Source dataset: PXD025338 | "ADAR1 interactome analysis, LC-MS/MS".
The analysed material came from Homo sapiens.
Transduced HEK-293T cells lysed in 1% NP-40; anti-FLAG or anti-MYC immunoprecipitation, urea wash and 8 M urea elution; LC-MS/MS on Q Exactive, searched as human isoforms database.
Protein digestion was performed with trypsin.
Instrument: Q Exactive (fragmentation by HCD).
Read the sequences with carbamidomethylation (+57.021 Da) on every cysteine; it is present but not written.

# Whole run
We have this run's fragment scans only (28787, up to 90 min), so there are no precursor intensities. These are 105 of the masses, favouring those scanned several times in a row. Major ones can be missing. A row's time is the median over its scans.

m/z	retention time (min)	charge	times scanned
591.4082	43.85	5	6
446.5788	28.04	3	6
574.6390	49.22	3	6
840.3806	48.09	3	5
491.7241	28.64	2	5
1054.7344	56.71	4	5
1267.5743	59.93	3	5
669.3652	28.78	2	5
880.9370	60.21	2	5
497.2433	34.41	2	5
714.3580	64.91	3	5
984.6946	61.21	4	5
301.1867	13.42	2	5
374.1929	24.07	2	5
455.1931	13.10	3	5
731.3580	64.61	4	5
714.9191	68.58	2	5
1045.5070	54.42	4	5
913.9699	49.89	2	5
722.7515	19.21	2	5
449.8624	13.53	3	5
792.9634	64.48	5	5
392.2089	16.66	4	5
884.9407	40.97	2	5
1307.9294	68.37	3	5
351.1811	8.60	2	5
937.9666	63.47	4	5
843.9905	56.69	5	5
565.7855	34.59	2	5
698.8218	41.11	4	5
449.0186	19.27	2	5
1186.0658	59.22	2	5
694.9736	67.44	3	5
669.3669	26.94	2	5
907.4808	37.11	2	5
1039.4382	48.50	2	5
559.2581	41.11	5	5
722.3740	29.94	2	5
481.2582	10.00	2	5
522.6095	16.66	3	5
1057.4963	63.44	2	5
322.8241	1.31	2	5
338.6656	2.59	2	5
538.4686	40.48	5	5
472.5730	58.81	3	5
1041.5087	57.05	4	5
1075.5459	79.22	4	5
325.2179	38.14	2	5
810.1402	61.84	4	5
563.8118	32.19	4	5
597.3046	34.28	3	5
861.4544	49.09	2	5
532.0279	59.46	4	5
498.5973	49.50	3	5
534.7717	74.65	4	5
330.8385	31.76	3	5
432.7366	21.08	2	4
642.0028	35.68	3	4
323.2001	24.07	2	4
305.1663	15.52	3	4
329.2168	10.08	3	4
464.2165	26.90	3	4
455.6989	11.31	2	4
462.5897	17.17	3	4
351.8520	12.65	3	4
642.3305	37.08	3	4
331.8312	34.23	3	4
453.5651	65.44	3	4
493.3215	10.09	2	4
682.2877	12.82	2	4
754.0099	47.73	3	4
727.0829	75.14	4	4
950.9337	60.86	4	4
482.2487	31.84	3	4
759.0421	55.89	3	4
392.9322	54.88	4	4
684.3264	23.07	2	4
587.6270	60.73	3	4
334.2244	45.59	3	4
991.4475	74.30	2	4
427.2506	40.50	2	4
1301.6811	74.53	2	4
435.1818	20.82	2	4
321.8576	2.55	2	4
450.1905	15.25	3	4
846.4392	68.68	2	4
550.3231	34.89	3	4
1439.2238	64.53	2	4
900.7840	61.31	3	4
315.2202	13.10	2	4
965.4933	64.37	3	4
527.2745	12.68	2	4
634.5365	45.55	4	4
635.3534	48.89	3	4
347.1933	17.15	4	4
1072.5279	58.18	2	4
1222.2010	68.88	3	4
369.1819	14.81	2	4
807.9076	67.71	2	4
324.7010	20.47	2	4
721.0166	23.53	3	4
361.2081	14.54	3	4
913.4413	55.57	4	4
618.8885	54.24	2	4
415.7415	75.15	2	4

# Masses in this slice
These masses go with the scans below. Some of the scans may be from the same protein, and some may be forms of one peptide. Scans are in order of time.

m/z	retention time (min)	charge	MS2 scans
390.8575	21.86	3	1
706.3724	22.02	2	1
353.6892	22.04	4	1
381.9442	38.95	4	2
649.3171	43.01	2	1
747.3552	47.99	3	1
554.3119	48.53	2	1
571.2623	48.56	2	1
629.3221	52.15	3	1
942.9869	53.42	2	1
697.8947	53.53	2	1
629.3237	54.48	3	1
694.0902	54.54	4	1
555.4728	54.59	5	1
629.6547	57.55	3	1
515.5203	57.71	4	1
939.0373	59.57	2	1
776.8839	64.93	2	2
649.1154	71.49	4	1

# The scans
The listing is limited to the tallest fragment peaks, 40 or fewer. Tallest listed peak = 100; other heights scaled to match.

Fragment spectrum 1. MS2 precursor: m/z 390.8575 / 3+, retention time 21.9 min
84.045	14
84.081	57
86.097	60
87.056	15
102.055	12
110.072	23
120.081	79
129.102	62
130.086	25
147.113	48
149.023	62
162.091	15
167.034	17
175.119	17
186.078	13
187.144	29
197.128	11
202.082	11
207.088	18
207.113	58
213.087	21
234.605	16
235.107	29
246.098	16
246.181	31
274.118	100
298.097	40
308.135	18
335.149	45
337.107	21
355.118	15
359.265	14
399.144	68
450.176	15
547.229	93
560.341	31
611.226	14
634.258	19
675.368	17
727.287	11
Explained peaks: 147.113 y1+ +K, 246.181 y2+ +V, 359.265 y3+ +I, 560.341 y5+ +SN, 675.368 y6+ +D, 298.097 b2+ +HC, 399.144 b3+ +T, 611.226 b5+ +PD, 129.102 y1-H2O+, 130.086 y1-NH3+, 84.081 imm K-NH3, 86.097 imm L/I, 87.056 imm N, 110.072 imm H
Candidate: HCTPDSNIVK
ID confidence: firm, 99%

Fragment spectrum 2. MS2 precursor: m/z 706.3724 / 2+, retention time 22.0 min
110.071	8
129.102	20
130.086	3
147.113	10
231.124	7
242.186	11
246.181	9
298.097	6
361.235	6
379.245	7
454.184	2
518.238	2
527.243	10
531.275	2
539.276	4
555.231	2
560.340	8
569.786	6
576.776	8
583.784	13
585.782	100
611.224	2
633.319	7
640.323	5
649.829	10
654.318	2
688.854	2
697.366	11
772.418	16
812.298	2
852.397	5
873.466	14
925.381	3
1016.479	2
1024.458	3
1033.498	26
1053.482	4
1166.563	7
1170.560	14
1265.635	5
Against scan 1, the neutral mass is about 241.18 Da heavier. Recurring here: scan 1's y1+, y2+ and y5+. Moved by the same mass: that scan's b2+ to 539.276 (b4+ here), b3+ to 640.323 (b5+ here), b5+ to 852.397 (b7+ here).
Explained peaks: 147.113 y1+ +K, 246.181 y2+ +V, 560.340 y5+ +SNI, 772.418 y7+ +PD, 873.466 y8+ +T, 1033.498 y9+ +C, 1170.560 y10+ +H, 585.782 y10++, 649.829 y11++ +K, 242.186 b2+ +LK, 379.245 b3+ +H, 539.276 b4+ +C, 640.323 b5+ +T, 852.397 b7+ +PD, 1053.482 b9+ +SN, 527.243 b9++, 1166.563 b10+ +I, 583.784 b10++, 1265.635 b11+ +V, 633.319 b11++, 129.102 y1-H2O+, 130.086 y1-NH3+, 1016.479 y9-NH3+, 576.776 y10-H2O++, 361.235 b3-H2O+, 518.238 b9-H2O++, 697.366 prec-H2O++, 298.097 internal-HC, 110.071 imm H
Candidate: LKHCTPDSNIVK
ID confidence: firm, 99%

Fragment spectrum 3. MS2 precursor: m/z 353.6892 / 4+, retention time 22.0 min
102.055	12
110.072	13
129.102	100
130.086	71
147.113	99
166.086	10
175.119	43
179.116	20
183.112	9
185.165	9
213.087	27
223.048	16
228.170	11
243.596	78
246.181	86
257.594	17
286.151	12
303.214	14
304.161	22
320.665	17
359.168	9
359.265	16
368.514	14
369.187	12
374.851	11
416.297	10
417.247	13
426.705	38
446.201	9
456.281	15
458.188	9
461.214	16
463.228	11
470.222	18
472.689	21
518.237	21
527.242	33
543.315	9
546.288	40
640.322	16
Same neutral mass as scan 2, at another charge and at about the same time. Recurring here: scan 2's b5+, b9++, y1+ and y2+.
Explained peaks: 147.113 y1+ +K, 246.181 y2+ +V, 359.265 y3+ +I, 640.322 b5+, 320.665 b5++, 426.705 b7++ +PD, 470.222 b8++ +S, 527.242 b9++ +N, 129.102 y1-H2O+, 130.086 y1-NH3+, 228.170 y2-H2O+, 456.281 y4-NH3+, 543.315 y5-NH3+, 461.214 b8-H2O++, 518.237 b9-H2O++, 213.087 internal-PD, 110.072 imm H
Candidate: LKHCTPDSNIVK
ID confidence: firm, 99%

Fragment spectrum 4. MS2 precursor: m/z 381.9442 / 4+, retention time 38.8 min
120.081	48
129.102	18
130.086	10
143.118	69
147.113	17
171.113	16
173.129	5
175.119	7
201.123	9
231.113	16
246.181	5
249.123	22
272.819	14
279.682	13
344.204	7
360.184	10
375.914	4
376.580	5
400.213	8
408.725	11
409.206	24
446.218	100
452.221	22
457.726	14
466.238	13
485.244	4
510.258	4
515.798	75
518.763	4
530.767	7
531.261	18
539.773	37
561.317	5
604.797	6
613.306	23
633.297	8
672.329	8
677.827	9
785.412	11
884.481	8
Explained peaks: 175.119 y1+ +R, 279.682 y4++ +RRA, 344.204 y5++ +E, 408.725 y6++ +E, 272.819 y6+++, 466.238 y7++ +D, 539.773 y8++ +F, 360.184 y8+++, 613.306 y9++ +F, 409.206 y9+++, 677.827 y10++ +E, 452.221 y10+++, 485.244 y11+++ +V, 171.113 b2+ +AV, 400.213 y6-NH3++, 457.726 y7-NH3++, 530.767 y8-H2O++, 531.261 y8-NH3++, 604.797 y9-NH3++, 143.118 a2+, 120.081 imm F
Candidate: AVEFFDEERRAR
ID confidence: firm, 99%

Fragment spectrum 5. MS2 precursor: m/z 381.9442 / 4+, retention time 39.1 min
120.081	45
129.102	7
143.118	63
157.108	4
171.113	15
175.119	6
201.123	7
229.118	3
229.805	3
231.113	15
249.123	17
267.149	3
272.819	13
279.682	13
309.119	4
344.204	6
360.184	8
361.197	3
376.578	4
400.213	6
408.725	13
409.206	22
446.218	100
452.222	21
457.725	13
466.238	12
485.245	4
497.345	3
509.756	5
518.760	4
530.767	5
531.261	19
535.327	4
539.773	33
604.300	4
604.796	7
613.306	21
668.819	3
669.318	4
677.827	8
Same precursor as scan 4 and at about the same time. Recurring here: that scan's y7++, y8++, y8+++, y9++, y9+++, y10++, y10+++ and y11+++.
Explained peaks: 175.119 y1+ +R, 279.682 y4++ +RRA, 344.204 y5++ +E, 229.805 y5+++, 408.725 y6++ +E, 272.819 y6+++, 466.238 y7++ +D, 539.773 y8++ +F, 360.184 y8+++, 613.306 y9++ +F, 409.206 y9+++, 677.827 y10++ +E, 452.222 y10+++, 485.245 y11+++ +V, 171.113 b2+ +AV, 157.108 y1-H2O+, 400.213 y6-NH3++, 457.725 y7-NH3++, 530.767 y8-H2O++, 531.261 y8-NH3++, 604.300 y9-H2O++, 604.796 y9-NH3++, 668.819 y10-H2O++, 669.318 y10-NH3++, 143.118 a2+, 201.123 internal-VE-CO, 229.118 internal-VE, 120.081 imm F
Candidate: AVEFFDEERRAR
ID confidence: firm, 99%

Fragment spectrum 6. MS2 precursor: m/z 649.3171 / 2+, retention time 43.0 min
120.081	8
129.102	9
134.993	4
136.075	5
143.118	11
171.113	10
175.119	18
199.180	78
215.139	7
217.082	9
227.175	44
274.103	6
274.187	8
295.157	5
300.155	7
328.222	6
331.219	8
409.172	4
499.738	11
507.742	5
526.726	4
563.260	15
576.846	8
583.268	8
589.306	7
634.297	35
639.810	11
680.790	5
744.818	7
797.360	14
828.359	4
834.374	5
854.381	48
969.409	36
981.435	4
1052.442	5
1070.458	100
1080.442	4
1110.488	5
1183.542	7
Explained peaks: 175.119 y1+ +R, 274.187 y2+ +V, 563.260 y4+ +CE, 634.297 y5+ +A, 797.360 y6+ +Y, 854.381 y7+ +G, 969.409 y8+ +D, 1070.458 y9+ +T, 1183.542 y10+ +L, 227.175 b2+ +LL, 328.222 b3+ +T, 1052.442 y9-H2O+, 526.726 y9-H2O++, 583.268 y10-H2O++, 199.180 a2+, 639.810 prec-H2O++, 215.139 internal-LT, 217.082 internal-TD, 274.103 internal-TDG, 136.075 imm Y
Candidate: LLTDGYACEVR with an M+1 precursor
ID confidence: good, 90%
Lower-ranked matches: AVEFFDEERR, speculative, 5%
Another sequence also explains some of the peaks.

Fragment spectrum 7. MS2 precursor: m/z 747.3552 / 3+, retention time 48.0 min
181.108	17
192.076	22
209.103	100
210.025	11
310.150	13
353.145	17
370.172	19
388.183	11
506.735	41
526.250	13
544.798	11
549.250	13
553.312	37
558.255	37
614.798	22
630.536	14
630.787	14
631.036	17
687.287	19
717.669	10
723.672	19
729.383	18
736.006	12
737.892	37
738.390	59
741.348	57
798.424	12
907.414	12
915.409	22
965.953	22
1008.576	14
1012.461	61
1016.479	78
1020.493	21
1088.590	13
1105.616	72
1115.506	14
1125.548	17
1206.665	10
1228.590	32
Explained peaks: 526.250 y4+, 915.409 y7+ +PYE, 1012.461 y8+ +P, 506.735 y8++, 1125.548 y9+ +I, 965.953 y15++, 1016.479 y16++ +T, 723.672 y17+++ +H, 209.103 b2+ +AH, 310.150 b3+ +T, 1115.506 b9+, 558.255 b9++, 1228.590 b10+ +I, 614.798 b10++, 549.250 b9-H2O++, 181.108 a2+, 741.348 prec-H2O+++
Candidate: AHTCFNRIDIPPYESYEK
ID confidence: good, 90%

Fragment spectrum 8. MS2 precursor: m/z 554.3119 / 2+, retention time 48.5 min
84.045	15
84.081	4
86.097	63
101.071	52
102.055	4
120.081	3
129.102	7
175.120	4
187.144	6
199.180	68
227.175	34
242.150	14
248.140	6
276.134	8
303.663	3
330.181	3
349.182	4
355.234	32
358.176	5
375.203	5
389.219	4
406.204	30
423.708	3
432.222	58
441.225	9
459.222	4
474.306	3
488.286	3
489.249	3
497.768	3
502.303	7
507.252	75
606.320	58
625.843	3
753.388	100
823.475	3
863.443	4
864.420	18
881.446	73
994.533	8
Explained peaks: 175.120 y1+ +R, 349.182 y3+ +SS, 406.204 y4+ +G, 507.252 y5+ +T, 606.320 y6+ +V, 303.663 y6++, 753.388 y7+ +F, 881.446 y8+ +Q, 441.225 y8++, 994.533 y9+ +L, 497.768 y9++, 227.175 b2+ +LL, 355.234 b3+ +Q, 502.303 b4+ +F, 863.443 y8-H2O+, 864.420 y8-NH3+, 432.222 y8-H2O++, 199.180 a2+, 474.306 a4+, 242.150 internal-LQ, 248.140 internal-QF-CO, 276.134 internal-QF, 375.203 internal-QFV, 389.219 internal-LQF, 488.286 internal-LQFV, 84.045 imm Q-NH3, 86.097 imm L/I, 101.071 imm Q, 120.081 imm F
Candidate: LLQFVTGSSR
ID confidence: firm, 99%

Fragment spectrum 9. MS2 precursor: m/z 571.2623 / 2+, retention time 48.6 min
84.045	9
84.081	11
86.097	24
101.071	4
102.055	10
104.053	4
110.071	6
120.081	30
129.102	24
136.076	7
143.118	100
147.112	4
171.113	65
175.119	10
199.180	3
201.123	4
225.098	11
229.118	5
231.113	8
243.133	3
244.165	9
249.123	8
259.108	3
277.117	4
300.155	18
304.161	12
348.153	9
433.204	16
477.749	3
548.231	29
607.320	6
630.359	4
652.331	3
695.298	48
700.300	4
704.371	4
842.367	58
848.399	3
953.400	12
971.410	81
Relative to scan 4, this peptide measures about 383.24 Da lighter. Shared peaks include scan 4's b2+ and y1+. Moved by the same mass, divided by the ion's charge: scan 4's y8++ to 348.153 (y5++ here).
Explained peaks: 175.119 y1+ +R, 304.161 y2+ +E, 433.204 y3+ +E, 548.231 y4+ +D, 695.298 y5+ +F, 348.153 y5++, 842.367 y6+ +F, 971.410 y7+ +E, 171.113 b2+ +AV, 300.155 b3+ +E, 953.400 y7-H2O+, 143.118 a2+, 201.123 internal-VE-CO, 229.118 internal-VE, 249.123 internal-EF-CO, 259.108 internal-EF-H2O, 277.117 internal-EF, 84.045 imm E-H2O, 102.055 imm E, 120.081 imm F
Candidate: AVEFFDEER
ID confidence: firm, 99%

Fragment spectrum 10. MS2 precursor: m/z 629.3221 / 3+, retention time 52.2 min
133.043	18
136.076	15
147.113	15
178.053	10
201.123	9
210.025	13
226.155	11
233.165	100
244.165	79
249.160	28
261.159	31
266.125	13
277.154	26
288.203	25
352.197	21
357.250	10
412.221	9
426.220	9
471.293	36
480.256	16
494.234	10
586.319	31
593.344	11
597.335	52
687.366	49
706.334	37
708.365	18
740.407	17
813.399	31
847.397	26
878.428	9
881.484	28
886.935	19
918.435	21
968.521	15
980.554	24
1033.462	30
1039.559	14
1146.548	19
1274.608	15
Explained peaks: 147.113 y1+ +K, 244.165 y2+ +P, 357.250 y3+ +L, 471.293 y4+ +N, 586.319 y5+ +N[Deamidated], 687.366 y6+ +T, 847.397 y7+ +C, 918.435 y8+ +A, 1033.462 y9+ +D, 1146.548 y10+ +I, 1274.608 y11+ +Q, 706.334 y12++ +H, 813.399 y14++ +TI, 886.935 y15++ +F, 261.159 b2+ +LF, 740.407 b6+, 968.521 b8+ +ID, 1039.559 b9+ +A, 226.155 y2-H2O+, 878.428 y15-NH3++, 233.165 a2+, 266.125 internal-HQ, 352.197 internal-TIH, 480.256 internal-TIHQ, 494.234 internal-HQID, 133.043 imm C(cam)
Candidate: LFTIHQIDACTN[Deamidated]NLPK
ID confidence: good, 90%
Lower-ranked matches: LFTIHQIDACTNN[Deamidated]LPK, speculative, 10%
The fragments leave the site open.

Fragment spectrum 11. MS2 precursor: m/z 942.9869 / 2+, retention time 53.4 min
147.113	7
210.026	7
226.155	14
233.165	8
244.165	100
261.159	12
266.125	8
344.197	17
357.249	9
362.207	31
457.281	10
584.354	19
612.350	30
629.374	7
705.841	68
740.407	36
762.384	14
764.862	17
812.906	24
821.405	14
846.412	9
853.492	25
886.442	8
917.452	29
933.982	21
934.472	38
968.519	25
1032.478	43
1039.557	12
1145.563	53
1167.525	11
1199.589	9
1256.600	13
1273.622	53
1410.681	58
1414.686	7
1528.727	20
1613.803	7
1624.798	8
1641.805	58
Compared with scan 10, this peptide measures about 0.99 Da lighter. Shared peaks include scan 10's b2+, b6+, b8+, b9+, y1+, y2+ and y3+. Shifted by that mass: scan 10's y7+ to 846.412, y8+ to 917.452, y9+ to 1032.478, y10+ to 1145.563, y11+ to 1273.622.
Explained peaks: 147.113 y1+ +K, 244.165 y2+ +P, 357.249 y3+ +L, 846.412 y7+, 917.452 y8+ +A, 1032.478 y9+ +D, 1145.563 y10+ +I, 1273.622 y11+ +Q, 1410.681 y12+ +H, 705.841 y12++, 762.384 y13++ +I, 1624.798 y14+ +T, 812.906 y14++, 886.442 y15++ +F, 261.159 b2+ +LF, 362.207 b3+ +T, 612.350 b5+ +IH, 740.407 b6+ +Q, 853.492 b7+ +I, 968.519 b8+ +D, 1039.557 b9+ +A, 1199.589 b10+ +C, 1414.686 b12+ +TN, 1528.727 b13+ +N, 764.862 b13++, 1641.805 b14+ +L, 821.405 b14++, 226.155 y2-H2O+, 1256.600 y11-NH3+, 344.197 b3-H2O+, 457.281 b4-H2O+, 233.165 a2+, 584.354 a5+, 1613.803 a14+, 933.982 prec-H2O++, 934.472 prec-NH3++, 266.125 internal-HQ
Candidate: LFTIHQIDACTNNLPK
ID confidence: firm, 99%

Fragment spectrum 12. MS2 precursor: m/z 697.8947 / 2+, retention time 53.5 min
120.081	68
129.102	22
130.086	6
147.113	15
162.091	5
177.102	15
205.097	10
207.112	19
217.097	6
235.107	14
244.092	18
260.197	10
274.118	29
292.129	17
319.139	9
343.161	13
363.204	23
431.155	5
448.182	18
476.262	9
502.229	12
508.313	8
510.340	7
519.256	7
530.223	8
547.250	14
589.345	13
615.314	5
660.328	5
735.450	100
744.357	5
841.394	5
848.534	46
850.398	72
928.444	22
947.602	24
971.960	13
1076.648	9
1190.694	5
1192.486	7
Explained peaks: 147.113 y1+ +K, 260.197 y2+ +L, 510.340 y4+ +HL, 735.450 y6+ +PQ, 848.534 y7+ +I, 947.602 y8+ +V, 1076.648 y9+ +E, 1190.694 y10+ +N, 205.097 b2+ +GF, 319.139 b3+ +N, 448.182 b4+ +E, 547.250 b5+ +V, 660.328 b6+ +I, 129.102 y1-H2O+, 130.086 y1-NH3+, 431.155 b4-NH3+, 530.223 b5-NH3+, 177.102 a2+, 519.256 a5+, 244.092 internal-NE, 343.161 internal-NEV, 476.262 internal-IPQH, 589.345 internal-PQHLL, 120.081 imm F
Candidate: GFNEVIPQHLLK
ID confidence: firm, 99%

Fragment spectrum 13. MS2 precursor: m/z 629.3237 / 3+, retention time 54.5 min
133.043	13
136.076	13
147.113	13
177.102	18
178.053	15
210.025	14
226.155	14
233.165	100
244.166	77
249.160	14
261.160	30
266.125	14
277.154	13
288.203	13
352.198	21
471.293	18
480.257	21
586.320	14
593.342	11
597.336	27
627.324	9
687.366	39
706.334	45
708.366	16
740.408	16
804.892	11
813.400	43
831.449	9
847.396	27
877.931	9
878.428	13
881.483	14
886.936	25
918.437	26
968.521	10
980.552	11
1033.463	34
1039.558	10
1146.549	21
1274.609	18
Same precursor as scan 10, but 2 min later. The peaks in common include that scan's y7+, y8+, y9+, y10+, y11+, y12++, y14++ and y15++.
Explained peaks: 147.113 y1+ +K, 244.166 y2+ +P, 471.293 y4+ +NL, 586.320 y5+ +N[Deamidated], 687.366 y6+ +T, 847.396 y7+ +C, 918.437 y8+ +A, 1033.463 y9+ +D, 1146.549 y10+ +I, 1274.609 y11+ +Q, 706.334 y12++ +H, 813.400 y14++ +TI, 886.936 y15++ +F, 261.160 b2+ +LF, 740.408 b6+, 968.521 b8+ +ID, 1039.558 b9+ +A, 226.155 y2-H2O+, 804.892 y14-NH3++, 877.931 y15-H2O++, 878.428 y15-NH3++, 233.165 a2+, 266.125 internal-HQ, 352.198 internal-TIH, 480.257 internal-TIHQ, 133.043 imm C(cam)
Candidate: LFTIHQIDACTN[Deamidated]NLPK
ID confidence: good, 95%

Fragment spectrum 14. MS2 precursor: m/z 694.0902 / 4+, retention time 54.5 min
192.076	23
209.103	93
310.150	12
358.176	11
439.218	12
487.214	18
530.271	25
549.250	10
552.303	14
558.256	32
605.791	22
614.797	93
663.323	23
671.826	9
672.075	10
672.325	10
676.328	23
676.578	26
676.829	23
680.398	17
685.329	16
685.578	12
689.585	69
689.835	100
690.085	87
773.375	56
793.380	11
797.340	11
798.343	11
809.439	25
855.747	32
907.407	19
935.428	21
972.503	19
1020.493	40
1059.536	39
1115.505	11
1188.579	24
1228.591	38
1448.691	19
Compared with scan 7, the neutral mass is about 533.29 Da heavier. Shared peaks include scan 7's b2+, b3+, b9+, b9++, b10+ and b10++. Moved by the same mass, divided by the ion's charge: that scan's y4+ to 1059.536 (y8+ here), y7+ to 1448.691 (y11+ here), y8++ to 773.375 (y12++ here).
Explained peaks: 439.218 y3+ +YEK, 552.303 y4+ +L, 680.398 y5+ +K, 809.439 y6+ +E, 972.503 y7+ +Y, 1059.536 y8+ +S, 530.271 y8++, 1188.579 y9+ +E, 676.328 y10++ +Y, 1448.691 y11+ +P, 773.375 y12++ +P, 855.747 y20+++, 209.103 b2+ +AH, 310.150 b3+ +T, 1115.505 b9+, 558.256 b9++, 1228.591 b10+ +I, 614.797 b10++, 663.323 b11++ +P, 793.380 b13++ +PY, 549.250 b9-H2O++, 605.791 b10-H2O++, 689.585 prec-H2O++++, 689.835 prec-NH3++++, 358.176 internal-PPY, 676.829 y10++ iso1, 690.085 prec-NH3++++ iso1
Candidate: AHTCFNRIDIPPYESYEKLYEK
ID confidence: firm, 99%

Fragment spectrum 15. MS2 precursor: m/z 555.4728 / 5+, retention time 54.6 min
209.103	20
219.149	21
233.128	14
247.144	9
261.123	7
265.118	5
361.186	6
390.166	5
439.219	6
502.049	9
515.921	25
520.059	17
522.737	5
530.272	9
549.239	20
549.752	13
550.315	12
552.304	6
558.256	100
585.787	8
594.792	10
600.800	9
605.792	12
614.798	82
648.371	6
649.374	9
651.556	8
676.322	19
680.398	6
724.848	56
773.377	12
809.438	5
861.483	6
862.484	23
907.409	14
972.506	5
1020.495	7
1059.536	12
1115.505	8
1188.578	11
The same neutral mass as scan 14, at another charge and at about the same time. The peaks in common include scan 14's y5+, y6+, y7+, y8+, y8++, y9+, y10++ and y12++.
Explained peaks: 439.219 y3+ +YEK, 552.304 y4+ +L, 680.398 y5+ +K, 809.438 y6+ +E, 972.506 y7+ +Y, 1059.536 y8+ +S, 530.272 y8++, 1188.578 y9+ +E, 594.792 y9++, 676.322 y10++ +Y, 724.848 y11++ +P, 773.377 y12++ +P, 515.921 y12+++, 209.103 b2+ +AH, 1115.505 b9+, 558.256 b9++, 614.798 b10++ +I, 585.787 y9-H2O++, 605.792 b10-H2O++, 233.128 internal-PY-CO, 261.123 internal-PY, 390.166 internal-PYE
Candidate: AHTCFNRIDIPPYESYEKLYEK
ID confidence: firm, 99%

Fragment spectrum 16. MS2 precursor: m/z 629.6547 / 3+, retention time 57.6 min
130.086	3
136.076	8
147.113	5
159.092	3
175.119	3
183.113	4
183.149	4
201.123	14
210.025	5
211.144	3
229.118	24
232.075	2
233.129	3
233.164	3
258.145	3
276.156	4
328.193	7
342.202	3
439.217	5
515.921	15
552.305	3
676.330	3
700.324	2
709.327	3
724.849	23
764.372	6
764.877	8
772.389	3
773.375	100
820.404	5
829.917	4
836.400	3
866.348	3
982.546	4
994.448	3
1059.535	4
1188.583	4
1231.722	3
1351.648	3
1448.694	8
Compared with scan 15, the neutral mass is about 886.39 Da lighter. Recurring here: scan 15's y3+, y4+, y8+, y9+, y10++, y11++, y12++ and y12+++. Shifted by that mass: scan 15's b9+ to 229.118 (b2+ here).
Explained peaks: 147.113 y1+ +K, 276.156 y2+ +E, 439.217 y3+ +Y, 552.305 y4+ +L, 1059.535 y8+, 1188.583 y9+ +E, 1351.648 y10+ +Y, 676.330 y10++, 1448.694 y11+ +P, 724.849 y11++, 773.375 y12++ +P, 515.921 y12+++, 829.917 y13++ +I, 229.118 b2+ +ID, 342.202 b3+ +I, 130.086 y1-NH3+, 258.145 y2-H2O+, 764.372 y12-H2O++, 201.123 a2+, 183.149 internal-IP-CO, 211.144 internal-IP, 136.076 imm Y, 764.877 y12-H2O++ iso1
Candidate: IDIPPYESYEKLYEK
ID confidence: firm, 99%

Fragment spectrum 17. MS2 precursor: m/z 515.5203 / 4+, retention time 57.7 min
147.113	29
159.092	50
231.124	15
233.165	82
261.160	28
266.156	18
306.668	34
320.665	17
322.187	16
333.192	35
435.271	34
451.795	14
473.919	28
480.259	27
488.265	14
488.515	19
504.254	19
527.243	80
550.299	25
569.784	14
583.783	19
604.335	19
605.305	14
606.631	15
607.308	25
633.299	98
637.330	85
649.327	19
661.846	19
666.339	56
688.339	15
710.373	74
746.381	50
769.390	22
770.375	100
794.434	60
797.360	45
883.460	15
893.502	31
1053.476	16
Relative to scan 2, the neutral mass is about 647.32 Da heavier. The peaks in common include scan 2's b9+, b9++, b10++ and y1+. Shifted by that mass: that scan's y2+ to 893.502 (y6+ here).
Explained peaks: 147.113 y1+ +K, 333.192 y2+ +W, 480.259 y3+ +F, 666.339 y4+ +W, 794.434 y5+ +K, 893.502 y6+ +V, 604.335 y9++ +SNI, 661.846 y10++ +D, 710.373 y11++ +P, 473.919 y11+++, 606.631 y14+++ +HCT, 649.327 y15+++ +K, 320.665 b5++, 1053.476 b9+, 527.243 b9++, 583.783 b10++ +I, 159.092 imm W
Candidate: LKHCTPDSNIVKWFWK
ID confidence: firm, 99%
Apparently also in the isolation window: ARFEELCSDLFR [z=3] - 322.187 y2+, 435.271 y3+, 504.254 b4+, 550.299 y4+, 633.299 b5+, 637.330 y5+, 746.381 b6+, 797.360 y6+

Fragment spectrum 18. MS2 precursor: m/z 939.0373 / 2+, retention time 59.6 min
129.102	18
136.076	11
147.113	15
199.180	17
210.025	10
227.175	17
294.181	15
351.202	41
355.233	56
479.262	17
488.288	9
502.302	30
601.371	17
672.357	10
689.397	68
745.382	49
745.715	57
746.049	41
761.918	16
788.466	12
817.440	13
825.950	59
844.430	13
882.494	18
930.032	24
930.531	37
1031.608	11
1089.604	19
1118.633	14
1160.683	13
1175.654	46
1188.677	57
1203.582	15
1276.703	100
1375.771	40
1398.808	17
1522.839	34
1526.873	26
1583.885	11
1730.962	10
Relative to scan 8, this peptide measures about 769.45 Da heavier. Recurring here: that scan's b2+, b3+ and b4+. Moved by the same mass: that scan's y3+ to 1118.633 (y10+ here), y4+ to 1175.654 (y11+ here), y5+ to 1276.703 (y12+ here), y6+ to 1375.771 (y13+ here), y7+ to 1522.839 (y14+ here).
Explained peaks: 147.113 y1+ +K, 294.181 y2+ +F, 351.202 y3+ +G, 479.262 y4+ +Q, 689.397 y6+ +PL, 788.466 y7+ +V, 1031.608 y9+ +SR, 1118.633 y10+ +S, 1175.654 y11+ +G, 1276.703 y12+ +T, 1375.771 y13+ +V, 1522.839 y14+ +F, 761.918 y14++, 825.950 y15++ +Q, 882.494 y16++ +L, 227.175 b2+ +LL, 355.233 b3+ +Q, 502.302 b4+ +F, 601.371 b5+ +V, 1089.604 b10+, 1188.677 b11+ +V, 1398.808 b13+ +PL, 1526.873 b14+ +Q, 1583.885 b15+ +G, 1730.962 b16+ +F, 129.102 y1-H2O+, 817.440 y15-NH3++, 199.180 a2+, 1160.683 a11+, 930.032 prec-H2O++, 930.531 prec-NH3++, 488.288 internal-LQFV
Candidate: LLQFVTGSSRVPLQGFK
ID confidence: firm, 99%

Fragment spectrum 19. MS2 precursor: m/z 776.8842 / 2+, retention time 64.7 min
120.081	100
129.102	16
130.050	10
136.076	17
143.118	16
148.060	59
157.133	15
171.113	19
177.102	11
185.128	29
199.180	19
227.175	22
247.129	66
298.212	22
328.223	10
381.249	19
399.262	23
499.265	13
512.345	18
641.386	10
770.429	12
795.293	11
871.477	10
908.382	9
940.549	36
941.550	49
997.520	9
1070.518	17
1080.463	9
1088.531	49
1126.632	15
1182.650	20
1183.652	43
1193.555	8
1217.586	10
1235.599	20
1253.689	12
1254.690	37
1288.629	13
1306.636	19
Explained peaks: 148.060 y1+ +E, 247.129 y2+ +V, 227.175 b2+ +LL, 328.223 b3+ +T, 399.262 b4+ +A, 512.345 b5+ +I, 641.386 b6+ +E, 770.429 b7+ +E, 871.477 b8+ +T, 1088.531 b10+ +CG, 1235.599 b11+ +F, 1306.636 b12+ +A, 130.050 y1-H2O+, 381.249 b4-H2O+, 1070.518 b10-H2O+, 1217.586 b11-H2O+, 1288.629 b12-H2O+, 199.180 a2+, 143.118 internal-AV-CO, 157.133 internal-AI-CO, 171.113 internal-AV, 185.128 internal-AI, 120.081 imm F
Candidate: LLTAIEETCGFAVE
ID confidence: firm, 99%

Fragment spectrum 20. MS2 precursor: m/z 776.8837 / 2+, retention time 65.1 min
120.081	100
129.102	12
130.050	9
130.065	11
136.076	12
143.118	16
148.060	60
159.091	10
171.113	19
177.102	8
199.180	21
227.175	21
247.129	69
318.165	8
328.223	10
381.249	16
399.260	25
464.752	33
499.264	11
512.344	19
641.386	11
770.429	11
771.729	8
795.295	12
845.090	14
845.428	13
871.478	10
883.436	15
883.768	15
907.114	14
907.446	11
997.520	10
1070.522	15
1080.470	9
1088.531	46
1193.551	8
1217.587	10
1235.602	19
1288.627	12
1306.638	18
Same precursor as scan 19 and at about the same time. Recurring here: scan 19's b6+, b7+, b8+, b10+, b11+, b12+, y1+ and y2+.
Explained peaks: 148.060 y1+ +E, 247.129 y2+ +V, 318.165 y3+ +A, 227.175 b2+ +LL, 328.223 b3+ +T, 399.260 b4+ +A, 512.344 b5+ +I, 641.386 b6+ +E, 770.429 b7+ +E, 871.478 b8+ +T, 1088.531 b10+ +CG, 1235.602 b11+ +F, 1306.638 b12+ +A, 130.050 y1-H2O+, 381.249 b4-H2O+, 1070.522 b10-H2O+, 1217.587 b11-H2O+, 1288.627 b12-H2O+, 199.180 a2+, 143.118 internal-AV-CO, 171.113 internal-AV, 120.081 imm F
Candidate: LLTAIEETCGFAVE
ID confidence: firm, 99%

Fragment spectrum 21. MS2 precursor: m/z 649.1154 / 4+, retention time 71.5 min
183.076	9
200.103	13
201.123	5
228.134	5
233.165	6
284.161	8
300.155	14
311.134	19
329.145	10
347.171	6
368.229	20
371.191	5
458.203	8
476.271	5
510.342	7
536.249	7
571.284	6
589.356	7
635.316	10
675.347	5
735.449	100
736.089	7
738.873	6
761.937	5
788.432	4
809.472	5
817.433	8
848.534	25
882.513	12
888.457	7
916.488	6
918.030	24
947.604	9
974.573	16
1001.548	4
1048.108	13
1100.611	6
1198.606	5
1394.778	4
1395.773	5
Compared with scan 12, this peptide measures about 1198.66 Da heavier. The peaks in common include scan 12's y4+, y6+, y7+ and y8+.
Explained peaks: 510.342 y4+, 735.449 y6+ +PQ, 368.229 y6++, 848.534 y7+ +I, 947.604 y8+ +V, 1394.778 y12+, 761.937 y13++ +K, 882.513 y15++ +LQ, 918.030 y16++ +A, 974.573 y17++ +L, 1048.108 y18++ +F, 300.155 b3+ +GIE, 371.191 b4+ +A, 200.103 internal-AQ, 311.134 internal-EAQ-H2O, 329.145 internal-EAQ, 347.171 internal-AQF, 1395.773 y12+ iso1
Candidate: GIEAQFLALQKGFNEVIPQHLLK
ID confidence: firm, 99%

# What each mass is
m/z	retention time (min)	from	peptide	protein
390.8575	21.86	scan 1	HCTPDSNIVK	SMURF2
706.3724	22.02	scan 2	LKHCTPDSNIVK	SMURF2
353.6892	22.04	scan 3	LKHCTPDSNIVK	SMURF2
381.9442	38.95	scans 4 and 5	AVEFFDEERRAR	SMURF2
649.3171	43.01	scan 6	LLTDGYACEVR with an M+1 precursor	NKRF
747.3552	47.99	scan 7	AHTCFNRIDIPPYESYEK	SMURF2 (or a close relative)
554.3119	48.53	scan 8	LLQFVTGSSR	SMURF2 (or a close relative)
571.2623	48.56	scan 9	AVEFFDEER	SMURF2
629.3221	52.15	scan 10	LFTIHQIDACTN[Deamidated]NLPK (site uncertain)	SMURF2
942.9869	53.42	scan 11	LFTIHQIDACTNNLPK	SMURF2
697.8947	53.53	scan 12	GFNEVIPQHLLK	SMURF2
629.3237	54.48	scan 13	LFTIHQIDACTN[Deamidated]NLPK	SMURF2
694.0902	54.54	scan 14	AHTCFNRIDIPPYESYEKLYEK	SMURF2 (or a close relative)
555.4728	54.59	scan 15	AHTCFNRIDIPPYESYEKLYEK	SMURF2 (or a close relative)
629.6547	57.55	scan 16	IDIPPYESYEKLYEK	SMURF2 (or a close relative)
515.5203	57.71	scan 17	LKHCTPDSNIVKWFWK	SMURF2
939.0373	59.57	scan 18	LLQFVTGSSRVPLQGFK	SMURF2
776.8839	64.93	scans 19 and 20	LLTAIEETCGFAVE	SMURF2
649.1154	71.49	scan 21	GIEAQFLALQKGFNEVIPQHLLK	SMURF2

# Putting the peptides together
- Scans 1, 2, 3, 4, 5, 7, 8, 9, 10, 11, 12, 13, 14, 15, 16, 17, 18, 19, 20 and 21: 14 peptides of E3 ubiquitin-protein ligase SMURF2 (SMURF2, Q9HAU4). These scans cover residues 593-615, 643-687 and 697-748 of its 748 residues. 4 of the peptides could also come from a close relative.